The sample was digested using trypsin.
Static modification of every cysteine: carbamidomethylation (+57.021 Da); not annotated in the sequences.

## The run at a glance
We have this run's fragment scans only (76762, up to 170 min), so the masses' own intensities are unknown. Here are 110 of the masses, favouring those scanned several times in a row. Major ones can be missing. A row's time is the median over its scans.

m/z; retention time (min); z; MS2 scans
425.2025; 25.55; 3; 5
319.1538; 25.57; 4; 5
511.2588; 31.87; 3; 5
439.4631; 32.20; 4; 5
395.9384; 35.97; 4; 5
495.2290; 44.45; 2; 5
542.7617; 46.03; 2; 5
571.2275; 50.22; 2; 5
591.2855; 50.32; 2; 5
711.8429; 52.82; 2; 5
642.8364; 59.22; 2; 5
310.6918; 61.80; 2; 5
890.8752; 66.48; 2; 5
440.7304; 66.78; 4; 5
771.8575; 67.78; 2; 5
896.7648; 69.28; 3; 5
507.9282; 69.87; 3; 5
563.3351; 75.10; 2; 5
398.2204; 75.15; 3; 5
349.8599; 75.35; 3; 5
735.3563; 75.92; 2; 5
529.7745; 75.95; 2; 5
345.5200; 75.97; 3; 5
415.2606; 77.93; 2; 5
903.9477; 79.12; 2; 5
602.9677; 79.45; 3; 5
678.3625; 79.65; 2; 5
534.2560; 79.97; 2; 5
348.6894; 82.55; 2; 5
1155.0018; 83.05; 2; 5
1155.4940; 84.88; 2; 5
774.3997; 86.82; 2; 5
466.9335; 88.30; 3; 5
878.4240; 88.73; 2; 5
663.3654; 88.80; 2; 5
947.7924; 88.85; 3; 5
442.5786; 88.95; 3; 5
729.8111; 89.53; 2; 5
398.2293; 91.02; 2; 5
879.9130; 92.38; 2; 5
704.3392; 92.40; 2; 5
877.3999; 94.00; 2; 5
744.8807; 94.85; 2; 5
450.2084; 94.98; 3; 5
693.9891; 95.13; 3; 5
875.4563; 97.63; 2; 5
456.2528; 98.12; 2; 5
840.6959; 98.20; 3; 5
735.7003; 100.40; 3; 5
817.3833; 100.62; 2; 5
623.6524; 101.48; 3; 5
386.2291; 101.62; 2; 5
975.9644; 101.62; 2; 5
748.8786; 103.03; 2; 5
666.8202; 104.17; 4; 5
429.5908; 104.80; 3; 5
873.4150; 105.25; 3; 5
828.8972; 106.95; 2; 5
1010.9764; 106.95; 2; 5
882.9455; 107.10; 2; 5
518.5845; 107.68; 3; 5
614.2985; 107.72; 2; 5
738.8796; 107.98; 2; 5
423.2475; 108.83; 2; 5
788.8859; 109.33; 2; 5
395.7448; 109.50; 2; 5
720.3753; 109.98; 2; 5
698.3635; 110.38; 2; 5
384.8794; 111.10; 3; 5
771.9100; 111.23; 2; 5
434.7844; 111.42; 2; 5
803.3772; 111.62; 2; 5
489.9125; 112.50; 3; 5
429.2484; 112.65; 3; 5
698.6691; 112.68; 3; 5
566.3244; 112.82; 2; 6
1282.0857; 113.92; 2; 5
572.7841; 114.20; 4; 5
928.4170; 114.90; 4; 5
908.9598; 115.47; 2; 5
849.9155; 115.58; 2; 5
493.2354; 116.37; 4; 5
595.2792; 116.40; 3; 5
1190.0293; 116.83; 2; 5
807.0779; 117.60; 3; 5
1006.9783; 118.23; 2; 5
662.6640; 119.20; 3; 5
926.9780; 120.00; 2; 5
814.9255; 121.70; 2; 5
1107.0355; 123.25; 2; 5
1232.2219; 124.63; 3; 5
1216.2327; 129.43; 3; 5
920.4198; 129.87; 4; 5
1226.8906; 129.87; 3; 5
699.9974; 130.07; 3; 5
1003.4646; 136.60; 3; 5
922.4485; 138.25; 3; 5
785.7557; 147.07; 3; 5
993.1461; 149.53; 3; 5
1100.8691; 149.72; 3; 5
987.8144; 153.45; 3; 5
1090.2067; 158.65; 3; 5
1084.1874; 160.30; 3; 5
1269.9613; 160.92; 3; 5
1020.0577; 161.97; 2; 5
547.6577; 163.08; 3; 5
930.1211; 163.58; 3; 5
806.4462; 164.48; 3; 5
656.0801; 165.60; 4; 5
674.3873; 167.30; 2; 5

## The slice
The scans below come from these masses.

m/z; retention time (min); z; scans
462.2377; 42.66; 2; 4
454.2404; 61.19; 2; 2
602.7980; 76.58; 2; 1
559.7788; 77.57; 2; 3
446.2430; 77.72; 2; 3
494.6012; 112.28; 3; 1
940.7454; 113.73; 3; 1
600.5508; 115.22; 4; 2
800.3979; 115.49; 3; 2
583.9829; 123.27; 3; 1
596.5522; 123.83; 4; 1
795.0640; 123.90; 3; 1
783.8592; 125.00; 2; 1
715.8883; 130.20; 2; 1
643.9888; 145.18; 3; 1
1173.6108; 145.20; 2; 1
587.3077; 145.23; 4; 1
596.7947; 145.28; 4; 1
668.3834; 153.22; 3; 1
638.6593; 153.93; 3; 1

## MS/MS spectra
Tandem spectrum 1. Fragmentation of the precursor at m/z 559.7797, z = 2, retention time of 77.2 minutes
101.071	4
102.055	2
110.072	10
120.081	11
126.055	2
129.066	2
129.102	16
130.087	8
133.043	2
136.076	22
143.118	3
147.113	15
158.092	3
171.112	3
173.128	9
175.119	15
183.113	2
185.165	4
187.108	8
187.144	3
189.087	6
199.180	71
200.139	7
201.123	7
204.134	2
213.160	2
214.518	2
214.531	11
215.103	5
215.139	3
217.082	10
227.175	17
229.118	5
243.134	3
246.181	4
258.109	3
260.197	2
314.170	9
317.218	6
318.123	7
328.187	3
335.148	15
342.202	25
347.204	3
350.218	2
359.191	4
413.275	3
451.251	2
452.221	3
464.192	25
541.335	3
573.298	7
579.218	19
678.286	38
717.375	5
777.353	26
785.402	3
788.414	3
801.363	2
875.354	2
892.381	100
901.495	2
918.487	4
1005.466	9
Candidate: LIDVVDECR (0.99)
Interpreted peaks:
892.381 y7
199.180 a2
678.286 y5
777.353 y6
342.202 b3
464.192 y3
579.218 y4
227.175 b2
335.148 y2
175.119 y1
1005.466 y8
314.170 int(DVV)
187.108 int(DV-CO)
201.123 int(ID-CO)
318.123 y2-NH3
229.118 int(ID)
215.103 int(DV)
158.092 y1-NH3
328.187 int(IDV)
102.055 immonium E
133.043 immonium C(cam)
875.354 y7-NH3

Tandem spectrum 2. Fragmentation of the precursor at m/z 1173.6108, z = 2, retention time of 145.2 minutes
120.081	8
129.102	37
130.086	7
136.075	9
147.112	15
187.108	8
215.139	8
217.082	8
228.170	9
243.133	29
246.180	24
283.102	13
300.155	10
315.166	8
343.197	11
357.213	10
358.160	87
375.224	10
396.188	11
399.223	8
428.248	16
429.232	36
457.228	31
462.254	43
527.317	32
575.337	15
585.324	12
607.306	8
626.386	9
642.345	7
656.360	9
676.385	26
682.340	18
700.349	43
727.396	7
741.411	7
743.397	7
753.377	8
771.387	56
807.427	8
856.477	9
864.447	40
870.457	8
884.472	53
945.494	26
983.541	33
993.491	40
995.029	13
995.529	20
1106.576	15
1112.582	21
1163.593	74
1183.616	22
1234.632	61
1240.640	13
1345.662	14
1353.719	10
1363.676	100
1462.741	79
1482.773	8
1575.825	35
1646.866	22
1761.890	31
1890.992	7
Candidate: LEDVKDALVEAGIEGMTISEVK (0.99)
Interpreted peaks:
1363.676 y13
358.160 b3
1462.741 y14
1163.593 y11
1234.632 y12
771.387 b7
884.472 b8
700.349 b6
462.254 y4
864.447 y8
993.491 y9
129.102 y1-H2O
429.232 a4
1575.825 y15
983.541 b9
457.228 b4
1761.890 y17
243.133 b2
945.494 y18++
676.385 y6
246.180 y2
1646.866 y16
1183.616 b11
1112.582 b10
995.529 y19++ iso1
682.340 y13++
428.248 int(KDAL)
575.337 y5
147.112 y1
1106.576 y10
1345.662 y13-H2O
1240.640 b12
995.029 y19++
585.324 b5
343.197 int(DVK)
375.224 y3
357.213 y3-H2O
300.155 int(DAL)
1353.719 b13
856.477 a8
228.170 y2-H2O
807.427 y7
215.139 a2
753.377 b7-H2O
399.223 int(DALV)
1482.773 b14
217.082 int(SE)
315.166 int(KDA)
130.086 y1-NH3
743.397 a7

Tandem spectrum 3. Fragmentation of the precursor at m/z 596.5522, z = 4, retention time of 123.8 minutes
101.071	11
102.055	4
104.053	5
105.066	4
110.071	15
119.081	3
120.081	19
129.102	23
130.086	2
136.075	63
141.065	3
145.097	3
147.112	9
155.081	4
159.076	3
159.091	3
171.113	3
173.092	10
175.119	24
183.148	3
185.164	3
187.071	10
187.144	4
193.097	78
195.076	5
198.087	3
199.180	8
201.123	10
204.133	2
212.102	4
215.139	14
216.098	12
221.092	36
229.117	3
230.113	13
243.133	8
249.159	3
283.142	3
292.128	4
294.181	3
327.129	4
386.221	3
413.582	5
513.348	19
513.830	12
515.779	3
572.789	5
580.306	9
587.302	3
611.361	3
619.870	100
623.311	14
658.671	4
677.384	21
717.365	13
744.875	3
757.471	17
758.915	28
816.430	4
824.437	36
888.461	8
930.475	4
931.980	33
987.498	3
Candidate: GYATQSQMYDPDRIPFPLKR (0.99)
Interpreted peaks:
619.870 y10++
193.097 a2
136.075 immonium Y
221.092 b2
824.437 y13++
931.980 y15++
758.915 y12++
175.119 y1
677.384 y11++
513.348 y4
120.081 immonium F
757.471 y6
230.113 int(TQ)
513.830 y8++
216.098 int(QS)
101.071 immonium Q
173.092 int(AT)
888.461 y14++
104.053 immonium M
413.582 y10+++
292.128 b3
155.081 int(AT-H2O)
212.102 int(TQ-H2O)
145.097 int(AT-CO)
611.361 y10-NH3++
987.498 y16-NH3++
198.087 int(QS-H2O)

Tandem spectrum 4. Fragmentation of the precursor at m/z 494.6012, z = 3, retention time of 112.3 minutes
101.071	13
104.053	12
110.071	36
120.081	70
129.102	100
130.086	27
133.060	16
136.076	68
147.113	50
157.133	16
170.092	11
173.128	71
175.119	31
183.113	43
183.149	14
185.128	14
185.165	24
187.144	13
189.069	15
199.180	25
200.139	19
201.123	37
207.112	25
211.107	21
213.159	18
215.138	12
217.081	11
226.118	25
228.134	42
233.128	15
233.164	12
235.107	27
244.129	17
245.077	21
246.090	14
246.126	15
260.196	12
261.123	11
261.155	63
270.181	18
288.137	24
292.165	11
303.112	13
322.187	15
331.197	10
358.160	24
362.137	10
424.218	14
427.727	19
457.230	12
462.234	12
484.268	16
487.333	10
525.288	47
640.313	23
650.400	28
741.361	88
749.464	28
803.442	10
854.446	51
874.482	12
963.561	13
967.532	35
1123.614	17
Candidate: LNMGVLITDHNVR (0.99)
Interpreted peaks:
741.361 y6
854.446 y7
525.288 y4
228.134 b2
110.071 immonium H
967.532 y8
175.119 y1
288.137 int(MGV)
640.313 y5
211.107 b2-NH3
200.139 a2
427.727 y7++
270.181 int(GVL)
1123.614 y10
484.268 y8++
303.112 int(NMG)
104.053 immonium M

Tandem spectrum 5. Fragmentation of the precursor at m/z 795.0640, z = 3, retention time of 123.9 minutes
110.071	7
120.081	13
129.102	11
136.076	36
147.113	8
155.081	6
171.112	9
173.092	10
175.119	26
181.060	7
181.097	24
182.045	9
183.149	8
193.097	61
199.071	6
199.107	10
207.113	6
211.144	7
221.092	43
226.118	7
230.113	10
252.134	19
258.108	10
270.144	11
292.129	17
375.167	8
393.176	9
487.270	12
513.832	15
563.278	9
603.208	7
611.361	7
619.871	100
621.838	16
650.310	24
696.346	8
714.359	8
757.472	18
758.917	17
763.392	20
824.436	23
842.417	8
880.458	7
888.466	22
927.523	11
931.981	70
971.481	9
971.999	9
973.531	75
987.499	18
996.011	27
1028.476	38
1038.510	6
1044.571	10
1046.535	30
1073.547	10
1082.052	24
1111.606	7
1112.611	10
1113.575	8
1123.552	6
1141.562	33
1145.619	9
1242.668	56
The same neutral mass as scan 3, at another charge and at about the same time. The peaks in common include scan 3's y1, y6, y8++, y10++, y12++, y13++, y14++ and y15++.
Candidate: GYATQSQMYDPDRIPFPLKR (0.99)
Interpreted peaks:
619.871 y10++
931.981 y15++
193.097 a2
221.092 b2
136.076 immonium Y
1046.535 y17++
996.011 y16++
175.119 y1
1082.052 y18++
824.436 y13++
888.466 y14++
757.472 y6
987.499 y16-NH3++
758.917 y12++
292.129 b3
513.832 y8++
120.081 immonium F
230.113 int(TQ)
173.092 int(AT)
1073.547 y18-NH3++
393.176 b4
183.149 int(IP-CO)
375.167 b4-H2O
611.361 y10-NH3++
211.144 int(IP)
155.081 int(AT-H2O)

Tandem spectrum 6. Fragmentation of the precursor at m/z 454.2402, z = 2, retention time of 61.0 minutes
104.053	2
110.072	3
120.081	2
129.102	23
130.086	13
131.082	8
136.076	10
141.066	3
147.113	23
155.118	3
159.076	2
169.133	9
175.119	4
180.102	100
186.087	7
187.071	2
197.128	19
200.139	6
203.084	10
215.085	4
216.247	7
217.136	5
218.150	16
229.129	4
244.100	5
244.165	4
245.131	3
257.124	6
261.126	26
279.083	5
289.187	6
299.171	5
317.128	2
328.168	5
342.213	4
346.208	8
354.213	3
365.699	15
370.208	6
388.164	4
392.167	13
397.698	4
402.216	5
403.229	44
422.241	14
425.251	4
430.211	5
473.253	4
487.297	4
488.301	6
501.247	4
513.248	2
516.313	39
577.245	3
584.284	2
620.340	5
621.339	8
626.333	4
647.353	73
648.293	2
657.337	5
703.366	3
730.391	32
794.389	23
Candidate: IM[+15.9949]MLGGAAK (0.99)
Interpreted peaks:
647.353 y7
403.229 y5
516.313 y6
730.391 y8-CH4SO
261.126 b2
794.389 y8
129.102 y1-H2O
147.113 y1
197.128 b2-CH4SO
218.150 y2
365.699 y8-CH4SO++
422.241 precursor-CH4SO++
130.086 y1-NH3
392.167 b3
346.208 y4
186.087 int(GGA)
289.187 y3
257.124 int(GGAA)
200.139 y2-H2O
279.083 int(M[+15.9949]M)
299.171 int(LGGA)
217.136 int(ML-CO)
328.168 b3-CH4SO
397.698 y8++
626.333 b7-CH4SO
245.131 int(ML)
104.053 immonium M

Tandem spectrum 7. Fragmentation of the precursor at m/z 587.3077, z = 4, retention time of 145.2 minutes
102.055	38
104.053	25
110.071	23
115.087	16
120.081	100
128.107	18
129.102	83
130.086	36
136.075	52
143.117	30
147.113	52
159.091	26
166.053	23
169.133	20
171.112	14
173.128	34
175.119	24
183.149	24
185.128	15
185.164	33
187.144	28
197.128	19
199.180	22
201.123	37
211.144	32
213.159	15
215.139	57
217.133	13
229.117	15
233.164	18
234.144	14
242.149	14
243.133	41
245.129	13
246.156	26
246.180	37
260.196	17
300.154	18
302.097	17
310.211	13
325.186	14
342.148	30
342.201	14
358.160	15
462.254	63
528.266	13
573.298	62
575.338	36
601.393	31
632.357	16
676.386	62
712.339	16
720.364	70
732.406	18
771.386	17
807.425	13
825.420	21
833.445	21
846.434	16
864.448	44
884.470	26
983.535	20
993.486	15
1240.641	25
The same neutral mass as scan 2, at another charge and at about the same time. Recurring here: that scan's y1, y2, y4, y5, y6, y7, y8 and y9.
Candidate: LEDVKDALVEAGIEGMTISEVK (0.99)
Interpreted peaks:
129.102 y1-H2O
462.254 y4
573.298 y11-H2O++
676.386 y6
215.139 a2
147.113 y1
864.448 y8
243.133 b2
102.055 immonium E
246.180 y2
575.338 y5
130.086 y1-NH3
884.470 b8
104.053 immonium M
1240.641 b12
983.535 b9
300.154 int(DAL)
771.386 b7
846.434 y8-H2O
358.160 b3
993.486 y9
242.149 int(AGI)
342.201 int(LVE)
807.425 y7

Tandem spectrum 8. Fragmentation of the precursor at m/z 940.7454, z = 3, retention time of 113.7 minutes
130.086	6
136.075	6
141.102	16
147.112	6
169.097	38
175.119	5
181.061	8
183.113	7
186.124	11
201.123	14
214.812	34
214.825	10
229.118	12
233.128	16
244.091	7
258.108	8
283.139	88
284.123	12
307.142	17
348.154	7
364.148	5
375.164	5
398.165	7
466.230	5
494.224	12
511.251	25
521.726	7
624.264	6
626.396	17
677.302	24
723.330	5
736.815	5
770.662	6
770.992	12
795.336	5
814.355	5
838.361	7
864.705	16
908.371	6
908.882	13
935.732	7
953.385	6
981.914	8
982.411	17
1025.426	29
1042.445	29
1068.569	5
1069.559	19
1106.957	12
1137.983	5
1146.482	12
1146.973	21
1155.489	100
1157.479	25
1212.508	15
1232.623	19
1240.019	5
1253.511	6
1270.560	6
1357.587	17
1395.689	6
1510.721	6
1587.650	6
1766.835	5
Candidate: LDPANPYSFEVDDSIDGGNHGNAQCK (0.99)
Interpreted peaks:
1155.489 y21++
283.139 int(PAN)
169.097 int(PA)
1025.426 y19++
1042.445 y10
1157.479 y11
511.251 b5
677.302 y6
1146.973 y21-NH3++
982.411 y18++ iso1
1357.587 y13
307.142 y2
141.102 int(PA-CO)
864.705 y24+++
1212.508 y22++
201.123 a2
1146.482 y21-H2O++
494.224 b5-NH3
229.118 b2
1106.957 y20++
284.123 int(DPA)
981.914 y18++
521.726 y10++
348.154 int(PYS)
398.165 int(DPAN)
136.075 immonium Y
1270.560 y12
1587.650 y15
624.264 int(PYSFE)
908.371 y17++
147.112 y1
130.086 y1-NH3
723.330 int(PYSFEV)
375.164 int(NPY)
364.148 int(SFE)
814.355 y7
736.815 y14++

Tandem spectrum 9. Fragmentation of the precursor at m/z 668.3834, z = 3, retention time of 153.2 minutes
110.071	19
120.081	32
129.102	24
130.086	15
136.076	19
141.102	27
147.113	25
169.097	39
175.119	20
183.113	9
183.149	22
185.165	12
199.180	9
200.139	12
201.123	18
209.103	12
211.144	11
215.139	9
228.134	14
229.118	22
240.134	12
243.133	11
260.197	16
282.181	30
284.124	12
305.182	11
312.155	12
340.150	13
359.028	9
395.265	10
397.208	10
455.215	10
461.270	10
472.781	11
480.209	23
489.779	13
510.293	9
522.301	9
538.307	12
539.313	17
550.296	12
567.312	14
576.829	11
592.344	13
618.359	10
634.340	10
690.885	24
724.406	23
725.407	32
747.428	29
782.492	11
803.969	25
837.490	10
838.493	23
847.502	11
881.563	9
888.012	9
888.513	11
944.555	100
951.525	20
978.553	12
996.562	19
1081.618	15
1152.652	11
Candidate: IDPALLLDAHPGELFIIR (0.99)
Interpreted peaks:
944.555 y8
120.081 immonium F
282.181 int(PAL)
747.428 y13++
803.969 y14++
690.885 y12++
229.118 b2
175.119 y1
110.071 immonium H
201.123 a2
1081.618 y9
592.344 y16+++
284.124 int(DPA)
847.502 y7
472.781 y8++
576.829 y10++
888.513 y16++ iso1
1152.652 y10
634.340 y11++
397.208 b4
395.265 int(PALL)
510.293 b5
888.012 y16++

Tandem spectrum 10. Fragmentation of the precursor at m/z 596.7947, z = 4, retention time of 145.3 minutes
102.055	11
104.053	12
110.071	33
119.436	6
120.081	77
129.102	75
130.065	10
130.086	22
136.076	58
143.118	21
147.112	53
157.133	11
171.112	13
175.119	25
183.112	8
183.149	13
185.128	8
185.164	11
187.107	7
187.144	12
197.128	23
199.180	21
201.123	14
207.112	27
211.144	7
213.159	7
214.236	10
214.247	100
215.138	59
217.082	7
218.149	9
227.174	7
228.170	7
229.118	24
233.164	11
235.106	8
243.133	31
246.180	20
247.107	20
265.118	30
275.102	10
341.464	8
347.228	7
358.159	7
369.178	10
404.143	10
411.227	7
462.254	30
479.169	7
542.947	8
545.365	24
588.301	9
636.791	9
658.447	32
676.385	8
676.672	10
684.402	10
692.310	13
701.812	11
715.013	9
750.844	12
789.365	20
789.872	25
Candidate: LEDVKDALVEAGIEGMTISEVK + a calcium ion in place of two protons (+37.947 Da) (site open) (0.40)
Interpreted peaks:
129.102 y1-H2O
215.138 a2
147.112 y1
243.133 b2
462.254 y4
789.872 b15++ iso1
130.086 y1-NH3
246.180 y2
789.365 b15++
692.310 y13-H2O++
750.844 y14++
104.053 immonium M
102.055 immonium E
636.791 y12++
676.385 y6
358.159 b3
228.170 y2-H2O

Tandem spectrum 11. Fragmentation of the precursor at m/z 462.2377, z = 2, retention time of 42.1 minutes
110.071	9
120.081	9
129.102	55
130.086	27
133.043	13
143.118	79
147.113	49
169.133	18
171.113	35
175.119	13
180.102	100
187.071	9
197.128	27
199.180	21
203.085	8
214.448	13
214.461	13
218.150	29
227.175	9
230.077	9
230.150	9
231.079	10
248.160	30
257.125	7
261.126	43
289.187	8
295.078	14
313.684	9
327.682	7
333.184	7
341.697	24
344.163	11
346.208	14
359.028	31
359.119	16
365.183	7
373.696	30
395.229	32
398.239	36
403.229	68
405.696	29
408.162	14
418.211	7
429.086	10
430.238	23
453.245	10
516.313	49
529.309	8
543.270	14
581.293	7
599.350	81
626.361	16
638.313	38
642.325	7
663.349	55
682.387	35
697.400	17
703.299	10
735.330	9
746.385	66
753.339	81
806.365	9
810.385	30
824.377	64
Relative to scan 6, the neutral mass is about 16.00 Da heavier. Recurring here: that scan's b2, y1, y2, y3, y4, y5 and y6. Moved by the same mass, divided by the ion's charge: that scan's b3 to 408.162, y7 to 663.349, y8 to 810.385, y8++ to 405.696.
Candidate: IM[+15.9949]M[+15.9949]LGGAAK (0.99)
Interpreted peaks:
599.350 y7-CH4SO
403.229 y5
746.385 y8-CH4SO
129.102 y1-H2O
663.349 y7
516.313 y6
147.113 y1
261.126 b2
373.696 y8-CH4SO++
810.385 y8
405.696 y8++
218.150 y2
130.086 y1-NH3
197.128 b2-CH4SO
430.238 precursor-CH4SO++
346.208 y4
408.162 b3
344.163 b3-CH4SO
289.187 y3
642.325 b7-CH4SO
257.125 int(GGAA)

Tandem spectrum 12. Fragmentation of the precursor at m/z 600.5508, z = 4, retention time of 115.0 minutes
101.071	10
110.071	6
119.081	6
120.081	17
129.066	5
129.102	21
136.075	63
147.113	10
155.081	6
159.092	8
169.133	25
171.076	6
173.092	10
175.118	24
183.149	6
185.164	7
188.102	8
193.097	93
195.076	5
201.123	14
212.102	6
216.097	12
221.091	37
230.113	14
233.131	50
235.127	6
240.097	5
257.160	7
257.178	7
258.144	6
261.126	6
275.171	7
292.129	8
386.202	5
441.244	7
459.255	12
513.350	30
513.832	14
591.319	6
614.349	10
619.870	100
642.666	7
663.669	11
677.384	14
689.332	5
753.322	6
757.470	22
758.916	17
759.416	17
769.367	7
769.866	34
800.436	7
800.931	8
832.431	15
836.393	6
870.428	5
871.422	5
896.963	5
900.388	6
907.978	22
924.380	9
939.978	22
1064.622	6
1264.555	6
Relative to scan 3, the neutral mass is about 15.99 Da heavier. The peaks in common include scan 3's b3, y1, y4, y6, y8++, y10++, y11++ and y12++. Shifted by that mass, divided by the ion's charge: scan 3's y13++ to 832.431, y15++ to 939.978.
Candidate: GYATQSQM[+15.9949]YDPDRIPFPLKR (0.99)
Interpreted peaks:
619.870 y10++
193.097 a2
136.075 immonium Y
221.091 b2
513.350 y4
175.118 y1
907.978 y15-CH4SO++
757.470 y6
939.978 y15++
759.416 y12++ iso1
120.081 immonium F
758.916 y12++
832.431 y13++
230.113 int(TQ)
513.832 y8++
677.384 y11++
216.097 int(QS)
173.092 int(AT)
101.071 immonium Q
292.129 b3
800.931 y13-CH4SO++ iso1
188.102 int(QS-CO)
257.178 y4++
800.436 y13-CH4SO++
155.081 int(AT-H2O)
212.102 int(TQ-H2O)

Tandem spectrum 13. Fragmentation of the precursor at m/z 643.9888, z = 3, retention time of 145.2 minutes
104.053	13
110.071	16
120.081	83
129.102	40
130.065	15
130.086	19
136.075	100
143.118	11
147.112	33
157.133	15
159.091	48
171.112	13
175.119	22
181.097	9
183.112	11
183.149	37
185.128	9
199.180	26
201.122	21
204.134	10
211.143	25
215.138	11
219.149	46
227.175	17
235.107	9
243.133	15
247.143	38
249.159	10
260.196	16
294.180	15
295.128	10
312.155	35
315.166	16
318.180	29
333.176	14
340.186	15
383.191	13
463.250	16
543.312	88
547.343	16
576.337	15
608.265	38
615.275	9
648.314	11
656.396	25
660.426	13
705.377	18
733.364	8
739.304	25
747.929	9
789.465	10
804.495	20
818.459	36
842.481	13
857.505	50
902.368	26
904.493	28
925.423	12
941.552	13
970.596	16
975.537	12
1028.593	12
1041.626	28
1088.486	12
Candidate: KGIFSM[+15.9949]MNYWLPLEGK (0.45); KGIFSMM[+15.9949]NYWLPLEGK (0.45)
Positional isomers that this scan does not fully resolve.
Interpreted peaks, assuming the first:
136.075 immonium Y
543.312 y5
120.081 immonium F
159.091 immonium W
129.102 y1-H2O
147.112 y1
656.396 y6
130.086 y1-NH3
315.166 y3-H2O
340.186 int(PLE)
333.176 y3
842.481 y7
104.053 immonium M
925.423 b8
1088.486 b9
204.134 y2
Probably co-isolated: VFALGAQLDLLK, 2+, precursor 644.39. Ions: b2 247.143, y2 260.196, b3 318.180, y8 857.505, y9 970.596, y10 1041.626

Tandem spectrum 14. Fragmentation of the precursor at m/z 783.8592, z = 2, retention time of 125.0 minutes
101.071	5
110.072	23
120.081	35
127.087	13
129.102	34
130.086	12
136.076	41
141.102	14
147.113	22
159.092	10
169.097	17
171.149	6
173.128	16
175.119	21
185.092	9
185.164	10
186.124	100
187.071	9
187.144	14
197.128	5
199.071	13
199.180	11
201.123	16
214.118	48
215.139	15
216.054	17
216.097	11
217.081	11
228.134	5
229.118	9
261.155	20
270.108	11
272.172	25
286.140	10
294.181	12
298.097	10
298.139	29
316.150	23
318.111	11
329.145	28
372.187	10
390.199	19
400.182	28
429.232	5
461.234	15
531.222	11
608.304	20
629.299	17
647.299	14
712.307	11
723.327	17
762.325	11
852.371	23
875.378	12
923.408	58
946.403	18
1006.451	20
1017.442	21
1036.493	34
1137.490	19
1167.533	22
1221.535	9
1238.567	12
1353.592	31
Candidate: NVDAMLAES[+27.9949]FAENK (0.90)
Interpreted peaks:
186.124 a2
923.408 y8
214.118 b2
120.081 immonium F
1036.493 y9
129.102 y1-H2O
1353.592 y12
400.182 b4
329.145 b3
852.371 y7
147.113 y1
1167.533 y10
261.155 y2
608.304 y5
390.199 y3
723.327 y6
461.234 y4
130.086 y1-NH3
1238.567 y11
531.222 b5
318.111 int(DAM)
286.140 int(VDA)
372.187 y3-H2O
187.071 int(DA)
1221.535 y11-NH3

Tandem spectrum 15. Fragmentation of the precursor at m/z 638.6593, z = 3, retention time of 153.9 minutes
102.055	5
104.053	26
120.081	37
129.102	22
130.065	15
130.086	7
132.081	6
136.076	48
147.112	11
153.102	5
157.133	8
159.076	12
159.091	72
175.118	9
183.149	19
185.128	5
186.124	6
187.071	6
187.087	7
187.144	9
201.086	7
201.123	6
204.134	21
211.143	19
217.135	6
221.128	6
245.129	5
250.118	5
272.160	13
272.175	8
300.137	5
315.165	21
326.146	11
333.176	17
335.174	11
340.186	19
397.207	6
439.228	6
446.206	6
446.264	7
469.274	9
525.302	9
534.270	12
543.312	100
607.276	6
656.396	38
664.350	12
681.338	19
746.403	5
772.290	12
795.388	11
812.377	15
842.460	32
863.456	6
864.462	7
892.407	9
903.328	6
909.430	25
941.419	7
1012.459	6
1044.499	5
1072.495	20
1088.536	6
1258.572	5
Candidate: KGIFSMMNYWLPLEGK (0.99)
Interpreted peaks:
543.312 y5
159.091 immonium W
136.076 immonium Y
656.396 y6
120.081 immonium F
104.053 immonium M
909.430 b8
129.102 y1-H2O
204.134 y2
315.165 y3-H2O
1072.495 b9
340.186 int(PLE)
183.149 int(LP-CO)
211.143 int(LP)
333.176 y3
272.160 y5++
159.076 int(EG-CO)
664.350 b6
795.388 b7
147.112 y1
892.407 b8-NH3
525.302 y5-H2O
130.086 y1-NH3
446.264 y4
187.071 int(EG)
397.207 int(PLEG)
186.124 b2
102.055 immonium E
1258.572 b10
1044.499 a9

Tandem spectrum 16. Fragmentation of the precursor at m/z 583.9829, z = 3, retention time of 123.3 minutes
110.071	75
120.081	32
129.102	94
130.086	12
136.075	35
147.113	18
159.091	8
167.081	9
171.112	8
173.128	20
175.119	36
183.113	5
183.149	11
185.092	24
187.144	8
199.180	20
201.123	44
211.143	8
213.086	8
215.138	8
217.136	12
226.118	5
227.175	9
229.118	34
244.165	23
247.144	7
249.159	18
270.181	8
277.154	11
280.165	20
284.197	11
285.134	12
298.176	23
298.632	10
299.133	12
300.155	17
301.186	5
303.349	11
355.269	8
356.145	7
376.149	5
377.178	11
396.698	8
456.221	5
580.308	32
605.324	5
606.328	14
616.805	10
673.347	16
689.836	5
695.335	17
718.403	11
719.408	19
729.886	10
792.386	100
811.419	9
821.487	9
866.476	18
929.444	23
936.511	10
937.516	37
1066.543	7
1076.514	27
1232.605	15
Candidate: KYLLGVFHPDYIER (0.99)
Interpreted peaks:
792.386 y6
110.071 immonium H
175.119 y1
136.075 immonium Y
120.081 immonium F
580.308 y4
1076.514 y8
929.444 y7
695.335 y5
673.347 y11++
1232.605 y10
284.197 int(LLG)
616.805 y10++
729.886 y12++
811.419 y13++
821.487 b7
396.698 y6++
270.181 int(LGV)
376.149 int(PDY)
456.221 y7-H2O++

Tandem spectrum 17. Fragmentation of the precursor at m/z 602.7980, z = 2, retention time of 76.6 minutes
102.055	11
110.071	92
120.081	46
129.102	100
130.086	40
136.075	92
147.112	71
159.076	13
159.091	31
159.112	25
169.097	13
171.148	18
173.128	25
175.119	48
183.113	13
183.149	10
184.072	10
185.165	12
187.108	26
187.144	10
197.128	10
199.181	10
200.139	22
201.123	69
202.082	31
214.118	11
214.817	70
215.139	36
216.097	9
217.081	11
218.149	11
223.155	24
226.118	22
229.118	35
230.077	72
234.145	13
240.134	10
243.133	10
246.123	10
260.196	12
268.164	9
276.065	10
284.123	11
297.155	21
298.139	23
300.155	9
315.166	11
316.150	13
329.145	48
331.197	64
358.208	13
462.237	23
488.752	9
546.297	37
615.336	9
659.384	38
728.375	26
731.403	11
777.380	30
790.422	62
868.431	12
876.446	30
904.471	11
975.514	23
Candidate: NDVVDTVMPSK (0.99)
Interpreted peaks:
129.102 y1-H2O
230.077 b2
147.112 y1
331.197 y3
329.145 b3
130.086 y1-NH3
202.082 a2
777.380 y7
876.446 y8
298.139 int(VDT-H2O)
462.237 y4
975.514 y9
316.150 int(VDT)
234.145 y2
Probably co-isolated: VNTVMIGTVNR, 2+, precursor 602.33. Ions: y1 175.119, b2 214.118, b3 315.166, y5 546.297, y6 659.384, y7 790.422

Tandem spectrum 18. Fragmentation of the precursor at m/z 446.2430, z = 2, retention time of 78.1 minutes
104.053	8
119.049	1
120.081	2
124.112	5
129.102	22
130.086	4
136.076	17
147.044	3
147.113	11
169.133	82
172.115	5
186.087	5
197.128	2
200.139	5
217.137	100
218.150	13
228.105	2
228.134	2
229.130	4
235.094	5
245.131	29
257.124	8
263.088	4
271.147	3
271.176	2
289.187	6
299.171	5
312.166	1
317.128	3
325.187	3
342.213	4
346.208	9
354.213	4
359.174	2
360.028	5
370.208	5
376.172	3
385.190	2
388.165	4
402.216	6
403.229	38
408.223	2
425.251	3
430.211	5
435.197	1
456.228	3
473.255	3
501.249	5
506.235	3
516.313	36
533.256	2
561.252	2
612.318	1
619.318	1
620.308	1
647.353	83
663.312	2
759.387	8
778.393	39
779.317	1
Relative to scan 6, this peptide measures about 15.99 Da lighter. The peaks in common include scan 6's y1, y2, y3, y4, y5, y6 and y7. Shifted by that mass: that scan's b2 to 245.131, b3 to 376.172, y8 to 778.393.
Candidate: IMMLGGAAK (0.99)
Interpreted peaks:
217.137 a2
647.353 y7
778.393 y8
403.229 y5
516.313 y6
245.131 b2
129.102 y1-H2O
218.150 y2
147.113 y1
346.208 y4
104.053 immonium M
257.124 int(GGAA)
289.187 y3
186.087 int(GGA)
299.171 int(LGGA)
200.139 y2-H2O
235.094 int(MM-CO)
263.088 int(MM)
130.086 y1-NH3
376.172 b3
359.174 int(MLGG)
271.176 y3-H2O
228.134 int(LGG)

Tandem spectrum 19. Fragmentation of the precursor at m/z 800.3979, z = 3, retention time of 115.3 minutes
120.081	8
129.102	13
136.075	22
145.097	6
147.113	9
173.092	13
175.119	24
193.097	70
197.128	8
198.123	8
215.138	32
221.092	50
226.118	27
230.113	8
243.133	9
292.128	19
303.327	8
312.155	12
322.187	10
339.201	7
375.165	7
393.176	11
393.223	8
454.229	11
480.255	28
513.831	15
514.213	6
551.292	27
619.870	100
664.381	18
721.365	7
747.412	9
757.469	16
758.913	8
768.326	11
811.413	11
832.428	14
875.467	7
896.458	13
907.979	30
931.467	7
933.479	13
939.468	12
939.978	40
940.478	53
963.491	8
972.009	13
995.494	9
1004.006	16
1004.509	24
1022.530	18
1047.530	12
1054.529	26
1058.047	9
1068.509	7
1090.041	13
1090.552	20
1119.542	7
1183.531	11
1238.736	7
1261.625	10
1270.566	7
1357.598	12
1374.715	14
Same neutral mass as scan 12, at another charge and at about the same time. Recurring here: that scan's b3, y1, y6, y8++, y10++, y12++, y13++ and y15++.
Candidate: GYATQSQM[+15.9949]YDPDRIPFPLKR (0.99)
Interpreted peaks:
619.870 y10++
193.097 a2
940.478 y15++ iso1
221.092 b2
939.978 y15++
907.979 y15-CH4SO++
1054.529 y17++
175.119 y1
1004.509 y16++ iso1
136.075 immonium Y
1090.552 y18++ iso1
292.128 b3
1022.530 y17-CH4SO++
1004.006 y16++
757.469 y6
513.831 y8++
832.428 y13++
1090.041 y18++
972.009 y16-CH4SO++
896.458 y14++
173.092 int(AT)
393.176 b4
995.494 y16-NH3++
1058.047 y18-CH4SO++
758.913 y12++
120.081 immonium F
230.113 int(TQ)
375.165 b4-H2O
1238.736 y10
931.467 y15-NH3++
145.097 int(AT-CO)

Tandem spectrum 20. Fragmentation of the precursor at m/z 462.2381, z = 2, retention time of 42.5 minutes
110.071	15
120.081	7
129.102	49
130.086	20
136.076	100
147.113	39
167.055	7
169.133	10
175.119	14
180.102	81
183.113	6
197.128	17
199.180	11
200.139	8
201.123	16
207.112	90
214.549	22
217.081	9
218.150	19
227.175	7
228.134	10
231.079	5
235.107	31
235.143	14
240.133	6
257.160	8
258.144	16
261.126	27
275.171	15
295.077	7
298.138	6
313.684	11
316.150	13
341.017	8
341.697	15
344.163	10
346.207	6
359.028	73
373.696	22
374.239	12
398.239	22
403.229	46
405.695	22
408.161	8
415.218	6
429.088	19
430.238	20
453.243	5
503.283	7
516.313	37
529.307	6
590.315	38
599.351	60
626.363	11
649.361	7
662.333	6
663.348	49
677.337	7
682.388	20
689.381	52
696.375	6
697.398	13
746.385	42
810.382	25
The same precursor as scan 11 and at about the same time. The peaks in common include scan 11's y1, y2, y4, y5, y6, y7, y8 and y8++.
Candidate: IM[+15.9949]M[+15.9949]LGGAAK (0.99)
Interpreted peaks:
599.351 y7-CH4SO
663.348 y7
129.102 y1-H2O
403.229 y5
746.385 y8-CH4SO
147.113 y1
516.313 y6
261.126 b2
810.382 y8
373.696 y8-CH4SO++
405.695 y8++
130.086 y1-NH3
430.238 precursor-CH4SO++
218.150 y2
197.128 b2-CH4SO
201.123 y2-NH3
228.134 int(LGG)
344.163 b3-CH4SO
408.161 b3
200.139 y2-H2O
346.207 y4

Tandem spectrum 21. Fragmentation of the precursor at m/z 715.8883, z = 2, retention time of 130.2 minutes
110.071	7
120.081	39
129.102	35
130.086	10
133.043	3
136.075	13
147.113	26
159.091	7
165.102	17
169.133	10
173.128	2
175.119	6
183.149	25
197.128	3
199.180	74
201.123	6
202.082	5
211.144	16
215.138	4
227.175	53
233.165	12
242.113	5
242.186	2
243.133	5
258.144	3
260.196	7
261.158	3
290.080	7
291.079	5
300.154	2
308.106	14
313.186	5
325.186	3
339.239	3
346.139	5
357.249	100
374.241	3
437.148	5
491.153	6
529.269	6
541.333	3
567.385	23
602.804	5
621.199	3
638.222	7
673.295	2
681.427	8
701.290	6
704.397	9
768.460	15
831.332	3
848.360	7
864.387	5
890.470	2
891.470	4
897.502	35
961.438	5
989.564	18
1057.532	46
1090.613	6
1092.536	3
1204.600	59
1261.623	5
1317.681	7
Candidate: ILFCESNPIPIK (0.99)
Interpreted peaks:
357.249 y3
199.180 a2
1204.600 y10
227.175 b2
1057.532 y9
120.081 immonium F
897.502 y8
129.102 y1-H2O
147.113 y1
183.149 int(PI-CO)
567.385 y5
211.144 int(PI)
768.460 y7
308.106 int(FC)
233.165 int(LF-CO)
130.086 y1-NH3
681.427 y6
260.196 y2
1317.681 y11
290.080 int(CE)
529.269 y9++
491.153 int(CESN)
602.804 y10++
864.387 b7
437.148 int(FCE)
961.438 b8
202.082 int(SN)
261.158 int(LF)
339.239 y3-H2O
325.186 int(NPI)
133.043 immonium C(cam)
374.241 b3
242.186 y2-H2O

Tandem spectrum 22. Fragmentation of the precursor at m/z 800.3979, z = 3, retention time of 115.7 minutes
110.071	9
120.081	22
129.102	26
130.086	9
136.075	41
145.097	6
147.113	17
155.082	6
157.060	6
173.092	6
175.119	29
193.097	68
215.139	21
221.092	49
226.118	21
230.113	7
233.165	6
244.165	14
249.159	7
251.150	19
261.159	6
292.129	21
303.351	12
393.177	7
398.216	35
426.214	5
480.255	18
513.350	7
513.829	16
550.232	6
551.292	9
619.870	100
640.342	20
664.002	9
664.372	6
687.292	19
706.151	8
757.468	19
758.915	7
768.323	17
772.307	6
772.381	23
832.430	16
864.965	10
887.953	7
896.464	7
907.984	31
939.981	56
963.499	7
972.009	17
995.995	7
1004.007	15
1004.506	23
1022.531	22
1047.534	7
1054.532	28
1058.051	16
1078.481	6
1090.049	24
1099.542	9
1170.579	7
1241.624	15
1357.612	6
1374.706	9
Same precursor as scan 19 and at about the same time. Shared peaks include that scan's y10++, y12++, y13++, y14++, y15++, y16++, y17++ and y18++.
Candidate: GYATQSQM[+15.9949]YDPDRIPFPLKR (0.99)
Interpreted peaks:
619.870 y10++
193.097 a2
939.981 y15++
221.092 b2
136.075 immonium Y
907.984 y15-CH4SO++
175.119 y1
1054.532 y17++
1090.049 y18++
1004.506 y16++ iso1
120.081 immonium F
1022.531 y17-CH4SO++
292.129 b3
757.468 y6
972.009 y16-CH4SO++
1058.051 y18-CH4SO++
832.430 y13++
513.829 y8++
1004.007 y16++
896.464 y14++
758.915 y12++
887.953 y14-NH3++
393.177 b4
230.113 int(TQ)
513.350 y4
155.082 int(AT-H2O)
173.092 int(AT)
145.097 int(AT-CO)

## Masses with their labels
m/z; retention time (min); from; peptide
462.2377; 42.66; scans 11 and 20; IM[+15.9949]M[+15.9949]LGGAAK
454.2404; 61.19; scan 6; IM[+15.9949]MLGGAAK
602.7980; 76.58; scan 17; NDVVDTVMPSK
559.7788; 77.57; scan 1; LIDVVDECR
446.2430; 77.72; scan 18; IMMLGGAAK
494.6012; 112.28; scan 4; LNMGVLITDHNVR
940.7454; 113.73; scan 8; LDPANPYSFEVDDSIDGGNHGNAQCK
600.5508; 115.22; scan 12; GYATQSQM[+15.9949]YDPDRIPFPLKR
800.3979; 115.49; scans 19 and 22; GYATQSQM[+15.9949]YDPDRIPFPLKR
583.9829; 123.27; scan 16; KYLLGVFHPDYIER
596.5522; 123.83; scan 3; GYATQSQMYDPDRIPFPLKR
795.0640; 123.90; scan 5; GYATQSQMYDPDRIPFPLKR
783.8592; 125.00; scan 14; NVDAMLAES[+27.9949]FAENK
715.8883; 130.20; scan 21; ILFCESNPIPIK
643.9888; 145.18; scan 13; KGIFSM[+15.9949]MNYWLPLEGK (site uncertain)
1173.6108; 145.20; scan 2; LEDVKDALVEAGIEGMTISEVK
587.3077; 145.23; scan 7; LEDVKDALVEAGIEGMTISEVK
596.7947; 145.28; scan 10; LEDVKDALVEAGIEGMTISEVK, carrying a calcium ion in place of two protons (+37.947 Da) at an undetermined site (only a guess)
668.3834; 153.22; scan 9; IDPALLLDAHPGELFIIR
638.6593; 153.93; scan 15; KGIFSMMNYWLPLEGK